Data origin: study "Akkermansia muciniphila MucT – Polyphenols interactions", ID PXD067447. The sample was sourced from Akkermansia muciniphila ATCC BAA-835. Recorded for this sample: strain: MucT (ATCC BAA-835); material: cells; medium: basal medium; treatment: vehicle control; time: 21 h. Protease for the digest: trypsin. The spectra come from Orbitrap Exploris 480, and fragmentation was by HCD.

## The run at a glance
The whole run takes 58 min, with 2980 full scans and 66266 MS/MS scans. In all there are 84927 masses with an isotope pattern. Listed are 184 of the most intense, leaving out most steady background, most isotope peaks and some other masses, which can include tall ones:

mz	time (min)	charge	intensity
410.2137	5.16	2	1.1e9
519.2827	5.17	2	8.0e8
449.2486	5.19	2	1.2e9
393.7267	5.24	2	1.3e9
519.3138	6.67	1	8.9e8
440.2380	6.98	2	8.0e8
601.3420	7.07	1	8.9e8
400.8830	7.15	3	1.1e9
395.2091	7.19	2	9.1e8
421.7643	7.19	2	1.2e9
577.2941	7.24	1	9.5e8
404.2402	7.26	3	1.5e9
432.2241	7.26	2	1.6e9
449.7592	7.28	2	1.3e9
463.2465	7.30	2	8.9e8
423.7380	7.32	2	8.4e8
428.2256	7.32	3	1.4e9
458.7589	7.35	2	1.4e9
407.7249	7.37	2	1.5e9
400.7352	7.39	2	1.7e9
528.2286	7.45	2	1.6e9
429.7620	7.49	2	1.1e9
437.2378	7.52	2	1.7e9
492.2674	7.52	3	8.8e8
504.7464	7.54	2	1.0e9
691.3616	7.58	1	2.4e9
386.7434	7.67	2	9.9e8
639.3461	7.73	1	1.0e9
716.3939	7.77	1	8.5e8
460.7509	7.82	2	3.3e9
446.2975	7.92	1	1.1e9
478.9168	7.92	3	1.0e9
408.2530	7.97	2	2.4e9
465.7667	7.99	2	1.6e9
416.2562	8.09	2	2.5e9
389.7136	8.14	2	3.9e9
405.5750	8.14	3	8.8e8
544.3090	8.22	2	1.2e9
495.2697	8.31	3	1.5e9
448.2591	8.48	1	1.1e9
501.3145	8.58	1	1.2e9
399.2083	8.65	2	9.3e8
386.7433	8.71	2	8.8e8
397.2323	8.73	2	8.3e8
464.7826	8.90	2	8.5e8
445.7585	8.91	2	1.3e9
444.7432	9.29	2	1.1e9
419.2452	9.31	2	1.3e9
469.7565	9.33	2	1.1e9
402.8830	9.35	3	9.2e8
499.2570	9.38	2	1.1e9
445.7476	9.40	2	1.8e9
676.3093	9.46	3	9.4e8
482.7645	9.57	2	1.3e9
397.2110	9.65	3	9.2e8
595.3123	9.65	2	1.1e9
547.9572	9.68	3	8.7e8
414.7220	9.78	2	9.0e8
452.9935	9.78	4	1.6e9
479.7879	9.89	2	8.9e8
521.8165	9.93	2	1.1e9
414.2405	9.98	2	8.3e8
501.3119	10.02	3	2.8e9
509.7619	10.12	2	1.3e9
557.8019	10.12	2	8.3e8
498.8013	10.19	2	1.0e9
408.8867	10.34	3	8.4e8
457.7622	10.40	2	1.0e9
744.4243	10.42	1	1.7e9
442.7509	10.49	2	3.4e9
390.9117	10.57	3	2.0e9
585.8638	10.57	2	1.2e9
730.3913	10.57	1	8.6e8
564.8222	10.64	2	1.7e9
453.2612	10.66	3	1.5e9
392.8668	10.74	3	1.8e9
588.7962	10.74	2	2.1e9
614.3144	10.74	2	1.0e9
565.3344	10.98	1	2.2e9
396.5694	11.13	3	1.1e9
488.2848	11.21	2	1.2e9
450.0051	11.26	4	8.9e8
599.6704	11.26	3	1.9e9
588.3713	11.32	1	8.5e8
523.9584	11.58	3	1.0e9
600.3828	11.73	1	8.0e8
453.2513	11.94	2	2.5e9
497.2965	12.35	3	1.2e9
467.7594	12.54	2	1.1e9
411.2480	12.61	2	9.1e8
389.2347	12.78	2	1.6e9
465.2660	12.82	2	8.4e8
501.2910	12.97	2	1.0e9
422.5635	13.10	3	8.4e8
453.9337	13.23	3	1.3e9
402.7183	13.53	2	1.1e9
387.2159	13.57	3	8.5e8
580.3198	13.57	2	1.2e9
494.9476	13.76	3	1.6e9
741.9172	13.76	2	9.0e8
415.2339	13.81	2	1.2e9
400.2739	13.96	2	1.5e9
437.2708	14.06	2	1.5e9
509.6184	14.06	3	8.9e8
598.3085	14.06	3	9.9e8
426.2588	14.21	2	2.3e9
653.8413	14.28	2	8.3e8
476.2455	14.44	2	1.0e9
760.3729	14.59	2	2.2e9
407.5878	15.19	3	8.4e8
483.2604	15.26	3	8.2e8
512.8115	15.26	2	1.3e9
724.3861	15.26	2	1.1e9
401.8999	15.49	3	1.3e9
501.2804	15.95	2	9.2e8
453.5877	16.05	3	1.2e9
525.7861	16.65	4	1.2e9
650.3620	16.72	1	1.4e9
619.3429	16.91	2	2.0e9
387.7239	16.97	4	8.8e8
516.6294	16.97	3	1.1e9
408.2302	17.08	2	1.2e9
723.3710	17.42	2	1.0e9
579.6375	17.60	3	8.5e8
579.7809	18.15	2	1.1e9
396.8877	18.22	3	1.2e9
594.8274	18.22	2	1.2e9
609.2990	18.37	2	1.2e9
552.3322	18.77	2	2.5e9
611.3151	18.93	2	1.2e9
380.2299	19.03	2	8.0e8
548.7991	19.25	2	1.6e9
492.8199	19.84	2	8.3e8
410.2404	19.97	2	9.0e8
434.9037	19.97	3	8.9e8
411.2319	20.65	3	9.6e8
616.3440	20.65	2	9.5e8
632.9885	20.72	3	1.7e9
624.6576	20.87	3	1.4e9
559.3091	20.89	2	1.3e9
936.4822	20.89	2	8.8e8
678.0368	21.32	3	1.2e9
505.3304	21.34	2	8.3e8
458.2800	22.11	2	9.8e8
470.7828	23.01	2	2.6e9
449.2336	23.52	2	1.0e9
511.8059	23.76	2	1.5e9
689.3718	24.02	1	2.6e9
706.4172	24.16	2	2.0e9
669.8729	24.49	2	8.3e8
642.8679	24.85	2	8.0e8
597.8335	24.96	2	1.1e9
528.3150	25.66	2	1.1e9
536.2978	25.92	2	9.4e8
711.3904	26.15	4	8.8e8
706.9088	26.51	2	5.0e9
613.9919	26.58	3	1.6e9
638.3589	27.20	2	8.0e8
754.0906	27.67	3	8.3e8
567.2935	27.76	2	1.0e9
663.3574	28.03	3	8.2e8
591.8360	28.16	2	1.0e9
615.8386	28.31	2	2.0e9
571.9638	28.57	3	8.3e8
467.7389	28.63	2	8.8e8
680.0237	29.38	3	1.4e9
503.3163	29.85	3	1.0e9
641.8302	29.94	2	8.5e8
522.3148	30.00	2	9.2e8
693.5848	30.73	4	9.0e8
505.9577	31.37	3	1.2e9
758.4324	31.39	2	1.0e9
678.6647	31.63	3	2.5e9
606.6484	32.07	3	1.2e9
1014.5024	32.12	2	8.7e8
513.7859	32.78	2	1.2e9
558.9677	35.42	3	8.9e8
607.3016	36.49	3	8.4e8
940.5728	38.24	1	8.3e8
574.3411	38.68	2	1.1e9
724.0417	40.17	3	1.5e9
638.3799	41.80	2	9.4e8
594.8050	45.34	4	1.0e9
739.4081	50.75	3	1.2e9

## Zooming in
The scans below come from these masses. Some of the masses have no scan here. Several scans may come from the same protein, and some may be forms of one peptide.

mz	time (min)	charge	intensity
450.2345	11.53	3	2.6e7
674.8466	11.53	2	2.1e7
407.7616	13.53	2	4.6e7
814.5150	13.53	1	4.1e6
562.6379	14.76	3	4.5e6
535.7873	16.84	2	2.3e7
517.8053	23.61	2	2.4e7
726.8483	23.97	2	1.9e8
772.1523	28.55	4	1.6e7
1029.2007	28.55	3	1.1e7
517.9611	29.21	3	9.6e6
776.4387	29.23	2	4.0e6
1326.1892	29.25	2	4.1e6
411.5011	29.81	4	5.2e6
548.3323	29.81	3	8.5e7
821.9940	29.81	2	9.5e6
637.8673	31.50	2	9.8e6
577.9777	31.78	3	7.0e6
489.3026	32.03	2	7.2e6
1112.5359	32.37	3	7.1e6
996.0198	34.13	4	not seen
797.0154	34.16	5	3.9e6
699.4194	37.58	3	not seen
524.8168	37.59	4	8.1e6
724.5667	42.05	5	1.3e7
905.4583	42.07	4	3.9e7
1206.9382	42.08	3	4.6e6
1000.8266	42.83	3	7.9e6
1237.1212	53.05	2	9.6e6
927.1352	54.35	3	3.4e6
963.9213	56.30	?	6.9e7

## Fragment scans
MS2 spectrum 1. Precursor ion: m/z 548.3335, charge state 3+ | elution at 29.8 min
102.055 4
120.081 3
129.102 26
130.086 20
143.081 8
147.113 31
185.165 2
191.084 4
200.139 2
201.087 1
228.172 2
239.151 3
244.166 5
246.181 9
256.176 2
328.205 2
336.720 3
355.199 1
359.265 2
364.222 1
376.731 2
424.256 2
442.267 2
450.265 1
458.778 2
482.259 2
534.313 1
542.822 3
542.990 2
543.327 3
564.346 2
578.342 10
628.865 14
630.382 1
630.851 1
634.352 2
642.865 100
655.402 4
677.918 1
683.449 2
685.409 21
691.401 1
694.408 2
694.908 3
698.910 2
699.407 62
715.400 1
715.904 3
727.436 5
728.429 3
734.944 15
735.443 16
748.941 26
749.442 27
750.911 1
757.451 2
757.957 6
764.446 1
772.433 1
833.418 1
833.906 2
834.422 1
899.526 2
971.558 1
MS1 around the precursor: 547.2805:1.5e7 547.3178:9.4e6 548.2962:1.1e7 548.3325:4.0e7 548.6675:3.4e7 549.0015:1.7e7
Interpreted peaks:
- y1, 147.113
- y2, 246.181
- y3, 359.265
- y6, 630.382
- y7, 727.436
- y7(2+), 364.222
- y9, 971.558
- y12(2+), 694.408
- b2, 256.176
- b5(2+), 336.720
- b7(2+), 458.778
- b9(2+), 542.822
- b10(2+), 578.342
- b11(2+), 642.865
- b12(2+), 699.407
- b13(2+), 748.941
- y1-18, 129.102
- y1-17, 130.086
- y2-18, 228.172
- y11-18(2+), 628.865
- y12-18(2+), 685.409
- b2-17, 239.151
- b2-17(2+), 120.081
- b5-17, 655.402
- b5-17(2+), 328.205
- b6-17(2+), 376.731
- b7-17, 899.526
- b7-17(2+), 450.265
- b9-17(2+), 534.313
- b11-17(2+), 634.352
- int(AA), 143.081
- int(AE), 201.087
- int(PAAEL), 482.259
- imm. E, 102.055
- b9(2+)+i, 543.327
- y12(2+)+i, 694.908
- b13(2+)+i, 749.442
Peptide call: VRLFRPFPAAELVK (confidence 0.99)

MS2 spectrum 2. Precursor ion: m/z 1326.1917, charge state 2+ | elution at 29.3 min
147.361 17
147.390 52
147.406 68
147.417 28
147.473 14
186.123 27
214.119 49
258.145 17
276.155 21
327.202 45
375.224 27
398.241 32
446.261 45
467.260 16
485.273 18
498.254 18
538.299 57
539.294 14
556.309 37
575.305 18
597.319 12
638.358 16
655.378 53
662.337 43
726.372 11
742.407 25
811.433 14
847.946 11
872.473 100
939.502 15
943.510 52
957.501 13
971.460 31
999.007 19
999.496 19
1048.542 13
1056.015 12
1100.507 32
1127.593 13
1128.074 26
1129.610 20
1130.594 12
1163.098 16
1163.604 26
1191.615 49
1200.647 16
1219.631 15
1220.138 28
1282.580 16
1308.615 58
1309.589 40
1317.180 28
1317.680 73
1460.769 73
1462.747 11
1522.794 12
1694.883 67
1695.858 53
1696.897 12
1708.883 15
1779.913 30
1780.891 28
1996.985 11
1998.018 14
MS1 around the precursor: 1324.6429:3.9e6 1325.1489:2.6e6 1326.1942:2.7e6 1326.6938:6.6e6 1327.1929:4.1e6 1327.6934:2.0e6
Interpreted peaks:
- y2, 276.155
- y3, 375.224
- y4, 446.261
- y5, 575.305
- y6, 662.337
- y8, 872.473
- y9, 943.510
- y11, 1129.610
- y12, 1200.647
- y14, 1460.769
- y16, 1694.883
- y16(2+), 847.946
- y19, 1996.985
- y19(2+), 999.007
- y20(2+), 1048.542
- y23(2+), 1163.098
- y24(2+), 1219.631
- b2, 214.119
- b3, 327.202
- b4, 398.241
- b5, 485.273
- b6, 556.309
- b7, 655.378
- b8, 742.407
- b10, 957.501
- b12, 1191.615
- b14(2+), 726.372
- b17, 1708.883
- b18, 1779.913
- y2-18, 258.145
- b5-18, 467.260
- b6-18, 538.299
- b7-17, 638.358
- b9-18, 811.433
- b10-18, 939.502
- a2, 186.123
- precursor-18(2+), 1317.180
- precursor-17(2+), 1317.680
- int(PISEA), 498.254
- y23(2+)+i, 1163.604
- y24(2+)+i, 1220.138
Peptide call: NVIASAVSSQPHPYASVAPISEAVEK (confidence 0.99)

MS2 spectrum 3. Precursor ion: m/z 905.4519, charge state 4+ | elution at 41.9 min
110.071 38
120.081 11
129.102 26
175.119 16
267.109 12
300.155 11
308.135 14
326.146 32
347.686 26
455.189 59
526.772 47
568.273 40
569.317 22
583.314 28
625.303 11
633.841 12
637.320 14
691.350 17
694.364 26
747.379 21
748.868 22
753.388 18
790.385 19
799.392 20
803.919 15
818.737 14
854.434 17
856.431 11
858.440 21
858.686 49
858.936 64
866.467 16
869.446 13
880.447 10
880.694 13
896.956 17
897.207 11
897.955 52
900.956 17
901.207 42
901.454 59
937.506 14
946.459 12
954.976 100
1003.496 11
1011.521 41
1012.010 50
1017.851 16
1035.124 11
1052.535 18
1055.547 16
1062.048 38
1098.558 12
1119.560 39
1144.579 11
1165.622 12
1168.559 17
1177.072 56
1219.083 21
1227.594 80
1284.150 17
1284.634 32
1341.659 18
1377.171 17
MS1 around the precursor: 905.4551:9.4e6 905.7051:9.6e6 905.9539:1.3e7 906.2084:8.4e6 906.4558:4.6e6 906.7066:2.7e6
Interpreted peaks:
- y1, 175.119
- y5, 694.364
- y5(2+), 347.686
- y11(2+), 747.379
- y12(2+), 803.919
- y13(2+), 869.446
- y14(2+), 897.955
- y15(2+), 954.976
- y16(2+), 1011.521
- y17(2+), 1062.048
- y18(2+), 1119.560
- y19(2+), 1177.072
- y20(2+), 1227.594
- y20(3+), 818.737
- y21(2+), 1284.150
- y21(3+), 856.431
- y22(2+), 1341.659
- y23(2+), 1377.171
- y26(3+), 1017.851
- y27(3+), 1055.547
- y28(3+), 1098.558
- y29(4+), 858.440
- b3, 326.146
- b4, 455.189
- b5, 568.273
- b6, 625.303
- b7, 753.388
- b8, 866.467
- b9, 937.506
- b10, 1052.535
- b10(2+), 526.772
- b11, 1165.622
- b11(2+), 583.314
- b12(2+), 633.841
- b13(2+), 691.350
- b14(2+), 748.868
- b15(2+), 799.392
- y15-17(2+), 946.459
- y19-17(2+), 1168.559
- y20-17(2+), 1219.083
- b3-18, 308.135
- b15-18(2+), 790.385
- precursor-18(4+), 900.956
- precursor-17(4+), 901.207
- int(HE), 267.109
- int(EIG), 300.155
- imm. H, 110.071
- imm. F, 120.081
- y29(4+)+i, 858.686
- y29(4+)+2i, 858.936
- precursor-17(4+)+i, 901.454
Peptide call: TSHEIGKIADITDDTLNGMIKQEWLDSFRER (confidence 0.99)

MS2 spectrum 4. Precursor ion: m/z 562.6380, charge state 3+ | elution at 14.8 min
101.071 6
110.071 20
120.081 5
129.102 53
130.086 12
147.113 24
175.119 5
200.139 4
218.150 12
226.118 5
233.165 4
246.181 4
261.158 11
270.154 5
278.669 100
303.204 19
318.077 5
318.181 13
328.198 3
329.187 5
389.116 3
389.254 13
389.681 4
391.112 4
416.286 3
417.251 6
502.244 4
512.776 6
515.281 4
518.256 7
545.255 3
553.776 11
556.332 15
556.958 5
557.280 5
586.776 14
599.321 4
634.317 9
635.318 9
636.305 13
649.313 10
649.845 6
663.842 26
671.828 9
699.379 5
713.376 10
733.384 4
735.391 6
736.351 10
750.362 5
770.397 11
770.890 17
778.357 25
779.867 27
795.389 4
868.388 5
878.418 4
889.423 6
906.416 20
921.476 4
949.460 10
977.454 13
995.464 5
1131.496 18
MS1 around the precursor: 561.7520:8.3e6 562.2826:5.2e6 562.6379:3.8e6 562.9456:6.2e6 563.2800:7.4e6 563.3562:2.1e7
Interpreted peaks:
- y1, 147.113
- y2, 218.150
- b2, 318.181
- b13(2+), 770.397
- y1-18, 129.102
- y1-17, 130.086
- y2-18, 200.139
- y3-18, 328.198
- y3-17, 329.187
- y10-17(2+), 599.321
- precursor-17(3+), 556.958
- imm. Q, 101.071
- imm. F, 120.081
Peptide call: K[Acetyl]FPGITLEWEPQAK (confidence 0.35) / something unlisted (confidence 0.65)

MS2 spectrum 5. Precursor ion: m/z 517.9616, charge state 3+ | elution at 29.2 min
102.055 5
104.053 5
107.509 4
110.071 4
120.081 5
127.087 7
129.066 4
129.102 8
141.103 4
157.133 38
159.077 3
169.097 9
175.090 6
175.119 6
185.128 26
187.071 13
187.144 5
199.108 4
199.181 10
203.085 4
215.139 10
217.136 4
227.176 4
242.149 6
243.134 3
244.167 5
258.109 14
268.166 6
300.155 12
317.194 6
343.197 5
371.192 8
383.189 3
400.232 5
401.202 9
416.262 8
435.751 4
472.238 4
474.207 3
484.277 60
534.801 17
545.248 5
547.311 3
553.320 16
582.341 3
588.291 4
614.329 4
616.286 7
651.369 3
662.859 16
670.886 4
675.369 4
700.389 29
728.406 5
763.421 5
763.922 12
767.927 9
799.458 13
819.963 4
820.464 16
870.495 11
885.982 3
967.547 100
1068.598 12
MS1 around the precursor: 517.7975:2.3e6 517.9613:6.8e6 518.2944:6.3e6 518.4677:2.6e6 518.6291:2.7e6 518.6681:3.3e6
Interpreted peaks:
- y1, 175.119
- y3, 317.194
- y4, 416.262
- y5, 553.320
- y6, 700.389
- y7, 799.458
- y7(2+), 400.232
- y8, 870.495
- y8(2+), 435.751
- y9, 967.547
- y10, 1068.598
- y10(2+), 534.801
- b2, 185.128
- b3, 242.149
- b4, 371.192
- b5, 484.277
- y11-18(2+), 582.341
- y13-18(2+), 675.369
- a2, 157.133
- a4, 343.197
- int(AG), 129.066
- int(PA-28), 141.103
- int(GE-28), 159.077
- int(PA), 169.097
- int(GE), 187.071
- int(LT-28), 187.144
- int(TP), 199.108
- int(LT), 215.139
- int(EL), 243.134
- int(AGE), 258.109
- int(PAV), 268.166
- int(GEL), 300.155
- int(GELT), 401.202
- imm. E, 102.055
- imm. H, 110.071
- imm. F, 120.081
Peptide call: IAGELTPAVFHVAAR (confidence 0.99)

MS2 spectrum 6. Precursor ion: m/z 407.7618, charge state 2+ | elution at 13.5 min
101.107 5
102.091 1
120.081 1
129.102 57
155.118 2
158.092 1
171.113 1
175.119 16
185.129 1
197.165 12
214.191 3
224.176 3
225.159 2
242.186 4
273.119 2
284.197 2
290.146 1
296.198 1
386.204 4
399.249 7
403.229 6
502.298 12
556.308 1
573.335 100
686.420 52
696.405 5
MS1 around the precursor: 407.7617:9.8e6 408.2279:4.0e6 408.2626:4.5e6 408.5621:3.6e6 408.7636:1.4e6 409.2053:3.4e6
Interpreted peaks:
- y1, 175.119
- y2, 290.146
- y3, 403.229
- y4, 502.298
- y5, 573.335
- y6, 686.420
- b2, 242.186
- y1-17, 158.092
- y2-17, 273.119
- y3-17, 386.204
- y5-17, 556.308
- b2-18, 224.176
- b2-17, 225.159
- b3-17, 296.198
- a1, 101.107
- a2, 214.191
- precursor-17(2+), 399.249
- int(AV), 171.113
- int(IA), 185.129
- int(IAV), 284.197
Peptide call: KIAVLDR (confidence 0.99)

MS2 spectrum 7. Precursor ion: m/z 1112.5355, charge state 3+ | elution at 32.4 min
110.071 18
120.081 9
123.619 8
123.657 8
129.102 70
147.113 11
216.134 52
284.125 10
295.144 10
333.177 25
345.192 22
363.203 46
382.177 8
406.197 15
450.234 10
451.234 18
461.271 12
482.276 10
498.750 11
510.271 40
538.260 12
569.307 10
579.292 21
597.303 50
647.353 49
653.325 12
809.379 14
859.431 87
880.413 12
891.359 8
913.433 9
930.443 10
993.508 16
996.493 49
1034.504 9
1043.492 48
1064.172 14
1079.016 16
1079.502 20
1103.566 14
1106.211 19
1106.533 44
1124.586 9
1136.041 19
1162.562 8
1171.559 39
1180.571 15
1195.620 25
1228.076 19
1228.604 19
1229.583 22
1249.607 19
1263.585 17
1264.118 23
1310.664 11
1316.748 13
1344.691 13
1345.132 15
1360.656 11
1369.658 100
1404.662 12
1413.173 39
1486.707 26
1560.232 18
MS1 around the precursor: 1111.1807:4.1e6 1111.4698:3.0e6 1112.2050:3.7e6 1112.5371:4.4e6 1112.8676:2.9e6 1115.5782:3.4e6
Interpreted peaks:
- y1, 147.113
- y3, 333.177
- y4, 461.271
- y5, 647.353
- y7, 859.431
- y8, 996.493
- y8(2+), 498.750
- y23(2+), 1264.118
- b2, 216.134
- b3, 363.203
- b4, 510.271
- b5, 597.303
- b7, 809.379
- b8, 880.413
- b9, 993.508
- b13(2+), 653.325
- b25(2+), 1345.132
- y1-18, 129.102
- y26-18(2+), 1404.662
- b3-18, 345.192
- b5-18, 579.292
- a4, 482.276
- a5, 569.307
- precursor-18(3+), 1106.533
- int(PDA), 284.125
- int(FF), 295.144
- int(FFS), 382.177
- imm. H, 110.071
- imm. F, 120.081
Peptide call: SKFFSPDALSGAPEGFECLDAK[Acetyl]HPDWKGEK (confidence 0.90)

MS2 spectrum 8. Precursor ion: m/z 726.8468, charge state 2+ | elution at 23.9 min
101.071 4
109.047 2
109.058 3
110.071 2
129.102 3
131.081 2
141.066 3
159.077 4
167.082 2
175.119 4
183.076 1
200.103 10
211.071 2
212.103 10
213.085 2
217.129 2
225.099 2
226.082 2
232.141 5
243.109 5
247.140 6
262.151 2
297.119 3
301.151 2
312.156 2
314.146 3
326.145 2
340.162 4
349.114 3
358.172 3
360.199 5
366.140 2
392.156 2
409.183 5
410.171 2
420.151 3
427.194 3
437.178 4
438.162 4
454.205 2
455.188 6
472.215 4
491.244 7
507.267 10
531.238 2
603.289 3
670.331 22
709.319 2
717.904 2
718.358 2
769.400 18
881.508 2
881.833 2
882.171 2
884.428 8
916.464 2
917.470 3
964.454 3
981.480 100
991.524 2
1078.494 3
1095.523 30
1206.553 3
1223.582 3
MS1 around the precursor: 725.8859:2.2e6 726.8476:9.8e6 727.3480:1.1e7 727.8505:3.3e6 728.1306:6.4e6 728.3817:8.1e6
Interpreted peaks:
- y1, 175.119
- y2, 232.141
- y3, 360.199
- y4, 507.267
- y5, 670.331
- y6, 769.400
- y7, 884.428
- y8, 981.480
- y8(2+), 491.244
- y9, 1095.523
- y10, 1223.582
- b2, 159.077
- b4, 358.172
- b5, 472.215
- y8-17, 964.454
- y9-17, 1078.494
- y10-17, 1206.553
- y10-18(2+), 603.289
- b2-18, 141.066
- b3-18, 212.103
- b4-18, 340.162
- b5-18, 454.205
- b5-17, 455.188
- a2, 131.081
- int(AQ), 200.103
- int(PD), 213.085
- int(QN), 243.109
- int(TAQ), 301.151
- int(PDV), 312.156
- int(AQN), 314.146
- imm. Q, 101.071
Peptide call: GTAQNPDVYFQGR (confidence 0.99)

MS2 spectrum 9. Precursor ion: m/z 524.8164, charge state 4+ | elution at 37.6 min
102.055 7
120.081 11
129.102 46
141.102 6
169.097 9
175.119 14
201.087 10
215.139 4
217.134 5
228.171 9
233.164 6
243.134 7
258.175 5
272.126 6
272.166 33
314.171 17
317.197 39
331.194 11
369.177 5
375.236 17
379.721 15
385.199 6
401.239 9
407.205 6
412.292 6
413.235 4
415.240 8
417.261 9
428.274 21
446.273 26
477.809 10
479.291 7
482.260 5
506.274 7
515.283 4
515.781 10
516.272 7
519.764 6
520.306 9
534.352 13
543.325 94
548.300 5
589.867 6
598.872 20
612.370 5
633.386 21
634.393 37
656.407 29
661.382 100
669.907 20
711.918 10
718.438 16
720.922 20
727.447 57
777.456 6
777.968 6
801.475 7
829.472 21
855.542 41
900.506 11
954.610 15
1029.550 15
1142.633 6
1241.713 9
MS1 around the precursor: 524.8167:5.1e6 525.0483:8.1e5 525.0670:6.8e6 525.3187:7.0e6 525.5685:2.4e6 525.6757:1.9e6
Interpreted peaks:
- y1, 175.119
- y3, 375.236
- y4, 446.273
- y5, 543.325
- y5(2+), 272.166
- y6, 656.407
- y7, 727.447
- y8, 855.542
- y8(2+), 428.274
- y9, 954.610
- y9(2+), 477.809
- y10(2+), 534.352
- y11(2+), 598.872
- y12(2+), 634.393
- y13(2+), 669.907
- y14(2+), 718.438
- y14(3+), 479.291
- b3, 417.261
- b5, 661.382
- b5(2+), 331.194
- b6(2+), 379.721
- b7, 829.472
- b7(2+), 415.240
- b8, 900.506
- b9, 1029.550
- b9(2+), 515.283
- b10, 1142.633
- b11, 1241.713
- b13(2+), 720.922
- b14(2+), 777.456
- y11-18(2+), 589.867
- b9-18(2+), 506.274
- b13-18(2+), 711.918
- a2, 233.164
- a5, 633.386
- a7, 801.475
- int(PA-28), 141.102
- int(PA), 169.097
- int(AE), 201.087
- int(EL-28), 215.139
- int(VK), 228.171
- int(EL), 243.134
- int(AAE), 272.126
- int(AEL), 314.171
- int(PAAE), 369.177
- int(LVKA), 412.292
- int(PAAEL), 482.260
- int(FRPF), 548.300
- imm. E, 102.055
- imm. F, 120.081
Peptide call: LFRPFPAAELVKALPATVR (confidence 0.99)

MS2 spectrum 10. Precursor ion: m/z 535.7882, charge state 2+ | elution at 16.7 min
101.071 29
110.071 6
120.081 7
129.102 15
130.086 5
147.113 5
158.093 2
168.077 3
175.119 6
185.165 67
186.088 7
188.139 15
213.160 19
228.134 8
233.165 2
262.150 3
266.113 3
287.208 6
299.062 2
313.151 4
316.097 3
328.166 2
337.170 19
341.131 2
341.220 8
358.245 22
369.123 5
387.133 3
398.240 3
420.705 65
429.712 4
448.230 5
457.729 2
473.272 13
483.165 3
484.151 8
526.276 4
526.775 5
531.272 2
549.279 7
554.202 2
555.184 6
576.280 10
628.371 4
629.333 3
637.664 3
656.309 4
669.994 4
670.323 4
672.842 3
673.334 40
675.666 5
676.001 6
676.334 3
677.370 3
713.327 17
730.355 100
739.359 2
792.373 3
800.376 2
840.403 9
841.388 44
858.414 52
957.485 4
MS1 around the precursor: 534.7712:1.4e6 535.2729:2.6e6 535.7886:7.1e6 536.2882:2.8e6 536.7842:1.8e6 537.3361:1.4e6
Interpreted peaks:
- y1, 175.119
- y7, 730.355
- y8, 858.414
- y8(2+), 429.712
- y9, 957.485
- b2, 213.160
- b3, 341.220
- y1-17, 158.093
- y7-17, 713.327
- y8-18, 840.403
- y8-17, 841.388
- y8-18(2+), 420.705
- a2, 185.165
- int(VQ), 228.134
- imm. Q, 101.071
Peptide call: LVQPDGSAQR (confidence 0.30) / something unlisted (confidence 0.70)

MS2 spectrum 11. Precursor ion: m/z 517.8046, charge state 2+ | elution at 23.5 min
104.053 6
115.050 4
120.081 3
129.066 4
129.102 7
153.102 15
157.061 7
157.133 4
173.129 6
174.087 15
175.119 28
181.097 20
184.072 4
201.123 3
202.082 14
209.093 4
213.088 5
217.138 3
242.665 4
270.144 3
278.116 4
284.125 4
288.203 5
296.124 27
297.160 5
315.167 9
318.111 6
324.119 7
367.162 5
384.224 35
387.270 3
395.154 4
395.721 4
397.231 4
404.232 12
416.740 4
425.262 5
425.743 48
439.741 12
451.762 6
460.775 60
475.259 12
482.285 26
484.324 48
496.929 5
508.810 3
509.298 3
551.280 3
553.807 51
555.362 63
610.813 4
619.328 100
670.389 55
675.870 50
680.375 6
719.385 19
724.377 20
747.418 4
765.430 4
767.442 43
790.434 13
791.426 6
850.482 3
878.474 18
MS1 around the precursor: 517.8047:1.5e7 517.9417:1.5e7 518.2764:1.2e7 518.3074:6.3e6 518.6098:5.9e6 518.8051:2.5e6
Interpreted peaks:
- y1, 175.119
- y2, 288.203
- y3, 387.270
- y4, 484.324
- y5, 555.362
- y6, 670.389
- y7, 767.442
- y7(2+), 384.224
- y8, 850.482
- y8(2+), 425.743
- y9(2+), 482.285
- b6, 551.280
- y8-18(2+), 416.740
- a2, 157.133
- int(T[Dehydrated]PD-18), 278.116
- int(PDA), 284.125
- int(T[Dehydrated]PD), 296.124
- int(T[Dehydrated]PDA), 367.162
Peptide call: ALT[Dehydrated]PDAPVLR (confidence 0.90)

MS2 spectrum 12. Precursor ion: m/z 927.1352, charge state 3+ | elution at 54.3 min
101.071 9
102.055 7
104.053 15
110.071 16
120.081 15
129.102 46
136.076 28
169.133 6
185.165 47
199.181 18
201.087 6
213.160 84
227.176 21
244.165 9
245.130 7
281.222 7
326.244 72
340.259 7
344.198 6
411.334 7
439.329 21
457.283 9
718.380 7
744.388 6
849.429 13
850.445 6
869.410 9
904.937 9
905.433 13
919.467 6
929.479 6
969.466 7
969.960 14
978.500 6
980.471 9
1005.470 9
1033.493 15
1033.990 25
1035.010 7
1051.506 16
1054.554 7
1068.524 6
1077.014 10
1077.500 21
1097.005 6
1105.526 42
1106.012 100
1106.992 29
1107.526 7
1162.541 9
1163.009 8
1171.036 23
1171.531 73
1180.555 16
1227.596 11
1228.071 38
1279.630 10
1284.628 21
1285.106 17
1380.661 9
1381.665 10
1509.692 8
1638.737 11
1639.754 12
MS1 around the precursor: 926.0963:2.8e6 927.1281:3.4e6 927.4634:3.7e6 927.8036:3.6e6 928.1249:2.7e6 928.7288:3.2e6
Interpreted peaks:
- y6, 718.380
- y7, 849.429
- y8, 980.471
- y9, 1051.506
- y10, 1180.555
- y11, 1279.630
- y12, 1380.661
- y13, 1509.692
- y14, 1638.737
- y15(2+), 869.410
- y16(2+), 904.937
- y17(2+), 969.466
- y19(2+), 1033.493
- y20(2+), 1077.014
- y21(2+), 1105.526
- y22(2+), 1171.036
- b2, 213.160
- b3, 326.244
- b4, 439.329
- y1-18, 129.102
- y10-18, 1162.541
- y21-17(2+), 1097.005
- a2, 185.165
- a4, 411.334
- int(II-28), 199.181
- int(AE), 201.087
- int(II), 227.176
- int(IIL), 340.259
- imm. E, 102.055
- imm. M, 104.053
- y16(2+)+i, 905.433
- y17(2+)+i, 969.960
- y19(2+)+i, 1033.990
- y12+i, 1381.665
- y14+i, 1639.754
Peptide call: VIILMGSGAEAVEETVEAMMTRENAK (confidence 0.90)

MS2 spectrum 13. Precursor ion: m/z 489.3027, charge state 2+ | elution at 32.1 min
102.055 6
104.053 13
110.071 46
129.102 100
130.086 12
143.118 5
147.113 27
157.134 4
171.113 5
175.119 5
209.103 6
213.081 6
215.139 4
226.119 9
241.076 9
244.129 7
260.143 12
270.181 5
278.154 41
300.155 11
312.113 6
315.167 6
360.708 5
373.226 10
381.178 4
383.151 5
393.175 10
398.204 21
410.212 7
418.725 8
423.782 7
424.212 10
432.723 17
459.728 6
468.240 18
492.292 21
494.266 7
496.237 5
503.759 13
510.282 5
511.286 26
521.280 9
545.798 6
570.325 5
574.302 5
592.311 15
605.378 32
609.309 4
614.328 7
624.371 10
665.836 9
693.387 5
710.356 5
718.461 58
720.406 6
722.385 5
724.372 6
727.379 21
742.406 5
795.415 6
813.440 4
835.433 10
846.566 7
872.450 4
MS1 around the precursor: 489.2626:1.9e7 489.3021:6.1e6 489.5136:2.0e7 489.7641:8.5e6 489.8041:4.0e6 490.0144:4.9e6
Interpreted peaks:
- y1, 175.119
- y4, 492.292
- y5, 605.378
- y6, 718.461
- y7, 846.566
- y7(2+), 423.782
- b2, 260.143
- b3, 373.226
- imm. M, 104.053
Peptide call: MKLLGIFR (confidence 0.99)

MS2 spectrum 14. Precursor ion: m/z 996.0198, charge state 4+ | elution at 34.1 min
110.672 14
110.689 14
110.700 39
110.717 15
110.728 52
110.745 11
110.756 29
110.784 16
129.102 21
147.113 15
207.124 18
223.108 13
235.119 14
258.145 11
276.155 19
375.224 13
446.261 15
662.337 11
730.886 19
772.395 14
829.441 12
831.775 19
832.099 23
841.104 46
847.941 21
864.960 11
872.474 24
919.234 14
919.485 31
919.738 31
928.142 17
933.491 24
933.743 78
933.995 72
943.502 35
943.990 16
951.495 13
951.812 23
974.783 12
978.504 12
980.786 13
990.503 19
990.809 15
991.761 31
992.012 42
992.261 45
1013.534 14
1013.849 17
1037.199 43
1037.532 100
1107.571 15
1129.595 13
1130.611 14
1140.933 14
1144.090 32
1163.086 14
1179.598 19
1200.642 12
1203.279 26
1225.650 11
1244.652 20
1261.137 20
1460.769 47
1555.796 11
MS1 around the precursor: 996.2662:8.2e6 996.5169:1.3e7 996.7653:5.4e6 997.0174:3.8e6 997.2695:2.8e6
Against scan 2, the neutral mass is about 1329.68 Da heavier. The peaks in common include that scan's y6, y8, y9, y11, y12, y14, y16(2+) and y23(2+).
Interpreted peaks:
- y1, 147.113
- y2, 276.155
- y3, 375.224
- y4, 446.261
- y6, 662.337
- y8, 872.474
- y9, 943.502
- y11, 1129.595
- y12, 1200.642
- y14, 1460.769
- y14(2+), 730.886
- y16(2+), 847.941
- y23(2+), 1163.086
- y32(3+), 1140.933
- y35(4+), 919.234
- y36(4+), 933.491
- b14(2+), 772.395
- b22(2+), 1144.090
- b24(2+), 1261.137
- b24(3+), 841.104
- b27(3+), 951.495
- b29(3+), 1013.534
- b30(3+), 1037.199
- y1-18, 129.102
- y2-18, 258.145
- y19-17(2+), 990.503
- a2, 223.108
- precursor-17(4+), 991.761
- y35(4+)+i, 919.485
- y35(4+)+2i, 919.738
- y36(4+)+i, 933.743
- y36(4+)+2i, 933.995
- precursor-17(4+)+i, 992.012
- precursor-17(4+)+2i, 992.261
- b30(3+)+i, 1037.532
Peptide call: SYGPGVKEEQVRNVIASAVSSQPHPYASVAPISEAVEK (confidence 0.90)

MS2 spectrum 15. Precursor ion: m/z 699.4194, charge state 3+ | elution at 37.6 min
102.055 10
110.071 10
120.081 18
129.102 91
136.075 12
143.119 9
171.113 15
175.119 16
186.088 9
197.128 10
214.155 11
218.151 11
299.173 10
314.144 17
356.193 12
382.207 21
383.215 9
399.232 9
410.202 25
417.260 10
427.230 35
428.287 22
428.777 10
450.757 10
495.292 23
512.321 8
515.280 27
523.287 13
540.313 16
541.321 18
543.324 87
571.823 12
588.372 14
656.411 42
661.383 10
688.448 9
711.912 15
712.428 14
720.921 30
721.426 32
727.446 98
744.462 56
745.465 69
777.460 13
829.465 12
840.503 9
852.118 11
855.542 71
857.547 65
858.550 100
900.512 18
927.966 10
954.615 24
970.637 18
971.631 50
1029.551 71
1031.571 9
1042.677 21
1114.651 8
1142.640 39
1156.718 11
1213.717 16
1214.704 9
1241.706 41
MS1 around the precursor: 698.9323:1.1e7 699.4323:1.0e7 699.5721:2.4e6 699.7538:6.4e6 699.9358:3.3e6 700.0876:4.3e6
Same neutral mass as scan 9, at another charge and at about the same time. The peaks in common include scan 9's b13(2+), b14(2+), y1, y5, y6, y7, y8 and y9.
Interpreted peaks:
- y1, 175.119
- y5, 543.324
- y6, 656.411
- y7, 727.446
- y8, 855.542
- y9, 954.615
- y16(2+), 840.503
- b3, 417.260
- b5, 661.383
- b7, 829.465
- b8, 900.512
- b8(2+), 450.757
- b9, 1029.551
- b9(2+), 515.280
- b10, 1142.640
- b10(2+), 571.823
- b11, 1241.706
- b13(2+), 720.921
- b14(2+), 777.460
- b13-18(2+), 711.912
- a11, 1213.717
- imm. E, 102.055
- imm. F, 120.081
- b13(2+)+i, 721.426
Peptide call: LFRPFPAAELVKALPATVR (confidence 0.99)
Likely interfering peptide: LGANAILGVSLAVAK/2 at m/z 698.93, with b2 171.113, y2 218.151, b4 356.193, b5 427.230, b6 540.313, y6 588.372, y8 744.462, y9 857.547

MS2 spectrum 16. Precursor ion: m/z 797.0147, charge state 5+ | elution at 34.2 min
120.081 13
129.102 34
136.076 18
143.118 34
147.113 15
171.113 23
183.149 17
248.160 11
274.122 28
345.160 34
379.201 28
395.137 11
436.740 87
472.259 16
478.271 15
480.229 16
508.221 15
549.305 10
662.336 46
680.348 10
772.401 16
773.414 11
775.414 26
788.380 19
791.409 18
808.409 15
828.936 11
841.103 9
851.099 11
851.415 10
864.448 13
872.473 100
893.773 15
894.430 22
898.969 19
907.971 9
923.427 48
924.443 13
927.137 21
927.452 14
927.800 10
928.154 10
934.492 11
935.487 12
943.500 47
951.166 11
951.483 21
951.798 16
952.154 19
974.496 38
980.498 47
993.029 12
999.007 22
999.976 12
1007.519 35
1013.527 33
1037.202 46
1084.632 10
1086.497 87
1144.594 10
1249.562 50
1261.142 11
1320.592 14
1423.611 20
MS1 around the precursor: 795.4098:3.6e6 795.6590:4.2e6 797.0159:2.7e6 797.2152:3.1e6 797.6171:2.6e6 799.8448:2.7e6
The same neutral mass as scan 14, in a different charge state and at about the same time. The peaks in common include scan 14's b24(3+), b27(3+), b29(3+), b30(3+), y1, y6, y8 and y9.
Interpreted peaks:
- y1, 147.113
- y6, 662.336
- y7, 775.414
- y8, 872.473
- y8(2+), 436.740
- y9, 943.500
- y9(2+), 472.259
- y19(2+), 999.007
- b14(2+), 772.401
- b15(2+), 828.936
- b16(2+), 864.448
- b17(2+), 907.971
- b19(2+), 993.029
- b24(2+), 1261.142
- b24(3+), 841.103
- b26(3+), 927.800
- b27(3+), 951.483
- b28(3+), 980.498
- b29(3+), 1013.527
- b30(3+), 1037.202
- y1-18, 129.102
- y7-18(2+), 379.201
- b17-18(2+), 898.969
- b18-18(2+), 934.492
- int(AV-28), 143.118
- int(AV), 171.113
- imm. Y, 136.076
Peptide call: SYGPGVKEEQVRNVIASAVSSQPHPYASVAPISEAVEK (confidence 0.90)

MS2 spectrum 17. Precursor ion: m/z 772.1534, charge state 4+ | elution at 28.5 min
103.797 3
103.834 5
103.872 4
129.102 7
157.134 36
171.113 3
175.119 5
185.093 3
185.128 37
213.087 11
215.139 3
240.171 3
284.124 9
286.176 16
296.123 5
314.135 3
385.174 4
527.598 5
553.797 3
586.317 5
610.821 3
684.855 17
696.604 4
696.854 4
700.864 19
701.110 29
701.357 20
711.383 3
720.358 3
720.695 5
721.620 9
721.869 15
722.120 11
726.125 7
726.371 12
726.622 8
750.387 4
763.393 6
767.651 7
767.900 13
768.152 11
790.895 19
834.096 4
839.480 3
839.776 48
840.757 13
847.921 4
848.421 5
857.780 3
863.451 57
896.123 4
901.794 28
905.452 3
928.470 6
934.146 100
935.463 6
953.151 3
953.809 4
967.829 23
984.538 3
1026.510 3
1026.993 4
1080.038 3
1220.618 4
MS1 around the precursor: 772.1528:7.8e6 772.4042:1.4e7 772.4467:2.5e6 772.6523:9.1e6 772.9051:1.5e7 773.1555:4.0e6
Interpreted peaks:
- y1, 175.119
- y9(2+), 553.797
- y11(2+), 684.855
- y13(2+), 790.895
- y13(3+), 527.598
- y14(2+), 847.921
- y18(2+), 1026.510
- y22(3+), 839.776
- y23(3+), 863.451
- y24(3+), 901.794
- y25(3+), 934.146
- y25(4+), 700.864
- y26(3+), 967.829
- y26(4+), 726.125
- b2, 185.128
- b3, 286.176
- a2, 157.134
- precursor-18(4+), 767.651
- precursor-17(4+), 767.900
- int(PD-28), 185.093
- int(PD), 213.087
- int(LT), 215.139
- int(PDA), 284.124
- int(TPD-18), 296.123
- int(TPD), 314.135
- int(TPDA), 385.174
- y25(4+)+i, 701.110
- y25(4+)+2i, 701.357
- y26(4+)+i, 726.371
- y26(4+)+2i, 726.622
- precursor-17(4+)+i, 768.152
- y14(2+)+i, 848.421
Peptide call: ALTPDAPVLRGTAQNPDVYFQGRETVNR (confidence 0.90)

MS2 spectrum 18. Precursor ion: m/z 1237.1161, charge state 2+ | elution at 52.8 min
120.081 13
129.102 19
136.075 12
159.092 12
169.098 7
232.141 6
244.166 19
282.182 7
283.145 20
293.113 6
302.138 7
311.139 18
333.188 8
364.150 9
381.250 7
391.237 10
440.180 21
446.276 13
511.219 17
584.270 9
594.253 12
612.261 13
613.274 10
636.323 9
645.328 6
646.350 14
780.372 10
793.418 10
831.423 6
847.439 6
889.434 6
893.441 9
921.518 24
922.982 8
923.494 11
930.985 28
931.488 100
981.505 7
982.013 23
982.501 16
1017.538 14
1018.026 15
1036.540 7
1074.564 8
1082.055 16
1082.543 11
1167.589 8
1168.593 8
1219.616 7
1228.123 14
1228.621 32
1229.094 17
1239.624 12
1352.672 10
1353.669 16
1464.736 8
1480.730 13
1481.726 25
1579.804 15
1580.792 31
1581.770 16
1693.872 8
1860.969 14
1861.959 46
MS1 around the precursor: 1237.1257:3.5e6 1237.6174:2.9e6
Interpreted peaks:
- y2, 232.141
- y3, 333.188
- y4, 446.276
- y6, 646.350
- y7, 793.418
- y8, 921.518
- y9, 1036.540
- y10, 1167.589
- y12, 1352.672
- y13, 1481.726
- y14, 1580.792
- y15, 1693.872
- y15(2+), 847.439
- y17, 1861.959
- y17(2+), 931.488
- y18(2+), 982.013
- y19(2+), 1017.538
- y20(2+), 1082.055
- b2, 311.139
- b3, 440.180
- b4, 511.219
- b5, 612.261
- b7, 780.372
- b8, 893.441
- y17-17(2+), 922.982
- b5-18, 594.253
- a2, 283.145
- a5, 584.270
- precursor-18(2+), 1228.123
- precursor-17(2+), 1228.621
- int(PA), 169.098
- int(PAI), 282.182
- int(YE), 293.113
- int(EAT), 302.138
- int(YEA), 364.150
- int(PAIV), 381.250
- imm. F, 120.081
- imm. Y, 136.075
- y10+i, 1168.593
Peptide call: FYEATPAIVQ[Deamidated]NAMDKFAELTGR (confidence 0.65) / FYEATPAIVQN[Deamidated]AMDKFAELTGR (confidence 0.15) / something unlisted (confidence 0.20)

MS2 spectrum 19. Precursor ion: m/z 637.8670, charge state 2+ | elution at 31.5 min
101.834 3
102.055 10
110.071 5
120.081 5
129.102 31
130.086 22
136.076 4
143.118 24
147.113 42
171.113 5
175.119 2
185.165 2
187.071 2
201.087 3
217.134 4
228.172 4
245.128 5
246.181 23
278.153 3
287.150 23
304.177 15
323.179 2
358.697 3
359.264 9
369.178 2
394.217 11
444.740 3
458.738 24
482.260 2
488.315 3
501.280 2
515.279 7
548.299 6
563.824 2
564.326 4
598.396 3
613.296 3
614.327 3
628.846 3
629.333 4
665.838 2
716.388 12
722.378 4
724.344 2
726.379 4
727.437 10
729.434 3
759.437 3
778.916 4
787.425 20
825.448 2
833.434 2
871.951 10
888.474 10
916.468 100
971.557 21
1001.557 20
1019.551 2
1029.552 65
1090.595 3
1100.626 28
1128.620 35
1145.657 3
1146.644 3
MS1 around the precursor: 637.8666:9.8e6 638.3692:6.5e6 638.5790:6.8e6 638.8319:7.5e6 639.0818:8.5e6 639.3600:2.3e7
Compared with scan 1, the neutral mass is about 368.26 Da lighter. Shared peaks include that scan's y1, y2, y3, y7 and y9. Shifted by that mass, divided by the ion's charge: that scan's b9(2+) to 358.697 (b6(2+) here), b10(2+) to 394.217 (b7(2+) here), b11(2+) to 458.738 (b8(2+) here), b12(2+) to 515.279 (b9(2+) here).
Interpreted peaks:
- y1, 147.113
- y2, 246.181
- y3, 359.264
- y7, 727.437
- y9, 971.557
- b2, 304.177
- b4, 548.299
- b5(2+), 323.179
- b6, 716.388
- b6(2+), 358.697
- b7, 787.425
- b7(2+), 394.217
- b8, 916.468
- b8(2+), 458.738
- b9, 1029.552
- b9(2+), 515.279
- b10, 1128.620
- y1-18, 129.102
- y1-17, 130.086
- y2-18, 228.172
- b2-17, 287.150
- a8, 888.474
- a9, 1001.557
- a10, 1100.626
- int(AE), 201.087
- int(PF-28), 217.134
- int(PF), 245.128
- int(PAAE), 369.178
- int(PAAEL), 482.260
- int(PFPAAE), 613.296
- imm. E, 102.055
- imm. F, 120.081
Peptide call: FRPFPAAELVK (confidence 0.99)

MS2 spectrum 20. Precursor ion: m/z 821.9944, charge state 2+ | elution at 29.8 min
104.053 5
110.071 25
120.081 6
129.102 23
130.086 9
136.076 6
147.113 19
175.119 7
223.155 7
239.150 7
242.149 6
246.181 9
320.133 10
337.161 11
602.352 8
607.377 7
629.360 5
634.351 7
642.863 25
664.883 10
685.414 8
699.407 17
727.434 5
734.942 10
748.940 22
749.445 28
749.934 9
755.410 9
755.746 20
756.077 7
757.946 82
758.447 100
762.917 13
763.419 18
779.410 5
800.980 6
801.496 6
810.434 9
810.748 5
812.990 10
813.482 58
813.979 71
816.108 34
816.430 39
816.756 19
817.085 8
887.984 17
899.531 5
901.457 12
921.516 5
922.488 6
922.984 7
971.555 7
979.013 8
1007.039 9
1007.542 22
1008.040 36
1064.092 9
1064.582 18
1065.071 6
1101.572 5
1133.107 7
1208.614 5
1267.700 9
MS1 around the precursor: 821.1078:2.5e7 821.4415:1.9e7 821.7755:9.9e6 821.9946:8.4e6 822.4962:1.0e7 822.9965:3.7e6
The same neutral mass as scan 1, in a different charge state and at about the same time. Recurring here: that scan's b11(2+), b12(2+), b13(2+), y1, y2, y7 and y9.
Interpreted peaks:
- y1, 147.113
- y2, 246.181
- y7, 727.434
- y9, 971.555
- b11(2+), 642.863
- b12(2+), 699.407
- b13(2+), 748.940
- y1-18, 129.102
- y1-17, 130.086
- b2-17, 239.150
- b7-17, 899.531
- b11-17, 1267.700
- b11-17(2+), 634.351
- precursor-18(2+), 812.990
- precursor-17(2+), 813.482
- imm. F, 120.081
- b13(2+)+i, 749.445
- precursor-17(2+)+i, 813.979
Peptide call: VRLFRPFPAAELVK (confidence 0.90)

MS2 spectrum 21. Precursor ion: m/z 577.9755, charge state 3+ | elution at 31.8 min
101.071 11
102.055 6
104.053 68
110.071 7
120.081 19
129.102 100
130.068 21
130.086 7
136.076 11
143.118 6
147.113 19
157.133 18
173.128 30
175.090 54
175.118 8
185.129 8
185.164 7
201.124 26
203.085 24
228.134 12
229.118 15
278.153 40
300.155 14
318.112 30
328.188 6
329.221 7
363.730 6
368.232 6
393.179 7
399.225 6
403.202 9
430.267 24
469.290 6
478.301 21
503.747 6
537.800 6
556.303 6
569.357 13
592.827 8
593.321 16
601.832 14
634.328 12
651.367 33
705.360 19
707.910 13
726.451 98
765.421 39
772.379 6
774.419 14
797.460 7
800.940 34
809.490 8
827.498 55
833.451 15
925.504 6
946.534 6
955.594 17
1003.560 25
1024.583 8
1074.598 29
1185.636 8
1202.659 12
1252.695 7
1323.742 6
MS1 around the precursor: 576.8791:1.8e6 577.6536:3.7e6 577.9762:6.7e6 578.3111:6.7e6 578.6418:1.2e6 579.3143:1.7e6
Interpreted peaks:
- y1, 147.113
- y2, 278.153
- y3, 393.179
- y6, 634.328
- y7, 705.360
- y8, 833.451
- y9, 946.534
- y10, 1003.560
- y11, 1074.598
- y11(2+), 537.800
- y12, 1202.659
- y12(2+), 601.832
- y13(2+), 651.367
- y14(2+), 707.910
- y15(2+), 765.421
- y16(2+), 800.940
- b2, 203.085
- b3, 318.112
- y1-18, 129.102
- y1-17, 130.086
- y12-17, 1185.636
- y12-18(2+), 592.827
- y12-17(2+), 593.321
- a2, 175.090
- int(AL-28), 157.133
- int(AL), 185.129
- int(DI-28), 201.124
- int(VQ), 228.134
- int(DI), 229.118
- int(ADI), 300.155
- int(DIV), 328.188
- int(ADIV), 399.225
- imm. Q, 101.071
- imm. M, 104.053
Peptide call: MADIVQAGLKAGALDMK (confidence 0.99)

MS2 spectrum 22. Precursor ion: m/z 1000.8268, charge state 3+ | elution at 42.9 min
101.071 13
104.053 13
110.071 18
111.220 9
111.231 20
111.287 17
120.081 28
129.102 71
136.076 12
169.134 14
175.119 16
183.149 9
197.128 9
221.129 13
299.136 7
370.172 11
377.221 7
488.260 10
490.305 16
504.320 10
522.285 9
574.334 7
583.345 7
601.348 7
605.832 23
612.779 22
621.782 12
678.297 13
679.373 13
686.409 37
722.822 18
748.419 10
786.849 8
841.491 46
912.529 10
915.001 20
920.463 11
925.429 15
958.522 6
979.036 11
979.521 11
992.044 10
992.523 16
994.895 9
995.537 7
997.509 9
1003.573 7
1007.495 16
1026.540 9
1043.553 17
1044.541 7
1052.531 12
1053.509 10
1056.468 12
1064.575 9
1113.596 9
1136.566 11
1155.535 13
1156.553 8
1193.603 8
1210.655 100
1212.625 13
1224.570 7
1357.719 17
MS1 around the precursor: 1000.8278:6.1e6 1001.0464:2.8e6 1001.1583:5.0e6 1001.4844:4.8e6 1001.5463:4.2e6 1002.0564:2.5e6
Interpreted peaks:
- y1, 175.119
- y6, 574.334
- y9, 841.491
- y10, 912.529
- y12, 1113.596
- y13, 1210.655
- y13(2+), 605.832
- y14, 1357.719
- y14(2+), 679.373
- b10, 925.429
- b11, 1056.468
- b12, 1155.535
- b13(2+), 621.782
- b15(2+), 722.822
- b17(2+), 786.849
- b13-18, 1224.570
- b13-18(2+), 612.779
- b14-18(2+), 678.297
- a2, 101.071
- int(PSN), 299.136
- int(PSNA), 370.172
- imm. M, 104.053
- imm. H, 110.071
- imm. F, 120.081
Peptide call: AGVSDHVMGAMVSMAAGAFPSNAPAVASAAVR (confidence 0.90)

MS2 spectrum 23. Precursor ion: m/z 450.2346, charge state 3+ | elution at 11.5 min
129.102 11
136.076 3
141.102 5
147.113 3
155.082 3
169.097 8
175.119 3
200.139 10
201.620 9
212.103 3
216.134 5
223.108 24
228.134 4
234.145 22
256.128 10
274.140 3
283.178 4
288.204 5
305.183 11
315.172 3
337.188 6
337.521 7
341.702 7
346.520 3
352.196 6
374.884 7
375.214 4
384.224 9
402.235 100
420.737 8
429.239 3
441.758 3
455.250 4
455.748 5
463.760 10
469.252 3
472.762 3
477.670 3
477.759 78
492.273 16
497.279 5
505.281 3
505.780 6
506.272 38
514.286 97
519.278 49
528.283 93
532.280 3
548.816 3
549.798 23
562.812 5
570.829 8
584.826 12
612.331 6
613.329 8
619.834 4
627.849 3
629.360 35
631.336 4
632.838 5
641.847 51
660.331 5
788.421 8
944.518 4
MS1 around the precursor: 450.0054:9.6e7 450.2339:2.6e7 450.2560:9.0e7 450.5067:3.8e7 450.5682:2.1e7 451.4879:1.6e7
Interpreted peaks:
- y1, 175.119
- y5, 660.331
- y6, 788.421
- y8, 944.518
- y8(2+), 472.762
- y10(2+), 549.798
- y11(2+), 631.336
- y8-18(2+), 463.760
- a2, 223.108
- imm. Y, 136.076
Peptide call: SYGPGVKEEQVR (confidence 0.90)

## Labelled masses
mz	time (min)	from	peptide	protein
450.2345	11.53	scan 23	SYGPGVKEEQVR	Uncharacterized protein (B2UKW1)
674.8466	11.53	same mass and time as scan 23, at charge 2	SYGPGVKEEQVR	Uncharacterized protein (B2UKW1)
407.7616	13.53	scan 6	KIAVLDR	Pyruvate flavodoxin/ferredoxin oxidoreductase domain protein (B2UQ98)
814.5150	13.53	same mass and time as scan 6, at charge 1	KIAVLDR	Pyruvate flavodoxin/ferredoxin oxidoreductase domain protein (B2UQ98)
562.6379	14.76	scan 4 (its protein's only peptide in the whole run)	K[Acetyl]FPGITLEWEPQAK (only a guess)	Restriction endonuclease (B2ULB8), if the peptide is right (rests on one peptide)
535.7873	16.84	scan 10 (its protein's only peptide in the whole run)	LVQPDGSAQR (only a guess)	Sugar-binding protein (A0A2N8HF09), if the peptide is right (rests on one peptide)
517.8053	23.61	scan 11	ALT[Dehydrated]PDAPVLR	Pyruvate flavodoxin/ferredoxin oxidoreductase domain protein (B2UQ98)
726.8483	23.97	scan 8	GTAQNPDVYFQGR	Pyruvate flavodoxin/ferredoxin oxidoreductase domain protein (B2UQ98)
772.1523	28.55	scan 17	ALTPDAPVLRGTAQNPDVYFQGRETVNR	Pyruvate flavodoxin/ferredoxin oxidoreductase domain protein (B2UQ98)
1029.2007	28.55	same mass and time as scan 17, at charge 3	ALTPDAPVLRGTAQNPDVYFQGRETVNR	Pyruvate flavodoxin/ferredoxin oxidoreductase domain protein (B2UQ98)
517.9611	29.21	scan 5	IAGELTPAVFHVAAR	Pyruvate flavodoxin/ferredoxin oxidoreductase domain protein (B2UQ98)
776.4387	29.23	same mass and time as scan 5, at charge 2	IAGELTPAVFHVAAR	Pyruvate flavodoxin/ferredoxin oxidoreductase domain protein (B2UQ98)
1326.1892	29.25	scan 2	NVIASAVSSQPHPYASVAPISEAVEK	Uncharacterized protein (B2UKW1)
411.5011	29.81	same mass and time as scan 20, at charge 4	VRLFRPFPAAELVK	Pyruvate flavodoxin/ferredoxin oxidoreductase domain protein (B2UQ98)
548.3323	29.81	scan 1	VRLFRPFPAAELVK	Pyruvate flavodoxin/ferredoxin oxidoreductase domain protein (B2UQ98)
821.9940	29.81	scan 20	VRLFRPFPAAELVK	Pyruvate flavodoxin/ferredoxin oxidoreductase domain protein (B2UQ98)
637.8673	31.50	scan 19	FRPFPAAELVK	Pyruvate flavodoxin/ferredoxin oxidoreductase domain protein (B2UQ98)
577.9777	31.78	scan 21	MADIVQAGLKAGALDMK	Uncharacterized protein (B2UKW1)
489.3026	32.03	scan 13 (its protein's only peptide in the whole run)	MKLLGIFR	DUF218 domain-containing protein (A0AAX0WL08) (rests on one peptide)
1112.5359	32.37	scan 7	SKFFSPDALSGAPEGFECLDAK[Acetyl]HPDWKGEK	a variant or close relative of Pyruvate flavodoxin/ferredoxin oxidoreductase domain protein (B2UQ98)
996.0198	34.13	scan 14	SYGPGVKEEQVRNVIASAVSSQPHPYASVAPISEAVEK	Uncharacterized protein (B2UKW1)
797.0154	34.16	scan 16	SYGPGVKEEQVRNVIASAVSSQPHPYASVAPISEAVEK	Uncharacterized protein (B2UKW1)
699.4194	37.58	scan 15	LFRPFPAAELVKALPATVR	Pyruvate flavodoxin/ferredoxin oxidoreductase domain protein (B2UQ98)
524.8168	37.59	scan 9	LFRPFPAAELVKALPATVR	Pyruvate flavodoxin/ferredoxin oxidoreductase domain protein (B2UQ98)
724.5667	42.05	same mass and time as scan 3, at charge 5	TSHEIGKIADITDDTLNGMIKQEWLDSFRER	Pyruvate flavodoxin/ferredoxin oxidoreductase domain protein (B2UQ98)
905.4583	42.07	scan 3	TSHEIGKIADITDDTLNGMIKQEWLDSFRER	Pyruvate flavodoxin/ferredoxin oxidoreductase domain protein (B2UQ98)
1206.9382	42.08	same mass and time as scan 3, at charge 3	TSHEIGKIADITDDTLNGMIKQEWLDSFRER	Pyruvate flavodoxin/ferredoxin oxidoreductase domain protein (B2UQ98)
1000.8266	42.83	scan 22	AGVSDHVMGAMVSMAAGAFPSNAPAVASAAVR	Uncharacterized protein (B2UKW1)
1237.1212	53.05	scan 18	FYEATPAIVQ[Deamidated]NAMDKFAELTGR (site uncertain)	Pyruvate flavodoxin/ferredoxin oxidoreductase domain protein (B2UQ98)
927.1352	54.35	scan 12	VIILMGSGAEAVEETVEAMMTRENAK	Pyruvate flavodoxin/ferredoxin oxidoreductase domain protein (B2UQ98)
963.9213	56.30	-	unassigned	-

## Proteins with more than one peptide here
- Scans 1, 3, 5, 6, 7, 8, 9, 11, 12, 15, 17, 18, 19 and 20: 12 peptides of Pyruvate flavodoxin/ferredoxin oxidoreductase domain protein (Amuc_0799, B2UQ98) or of its close relatives.
- Scans 2, 14, 16, 21, 22 and 23: 5 peptides of Uncharacterized protein (Amuc_1411, B2UKW1). These scans cover residues 54-70 and 82-151 of its 224 residues.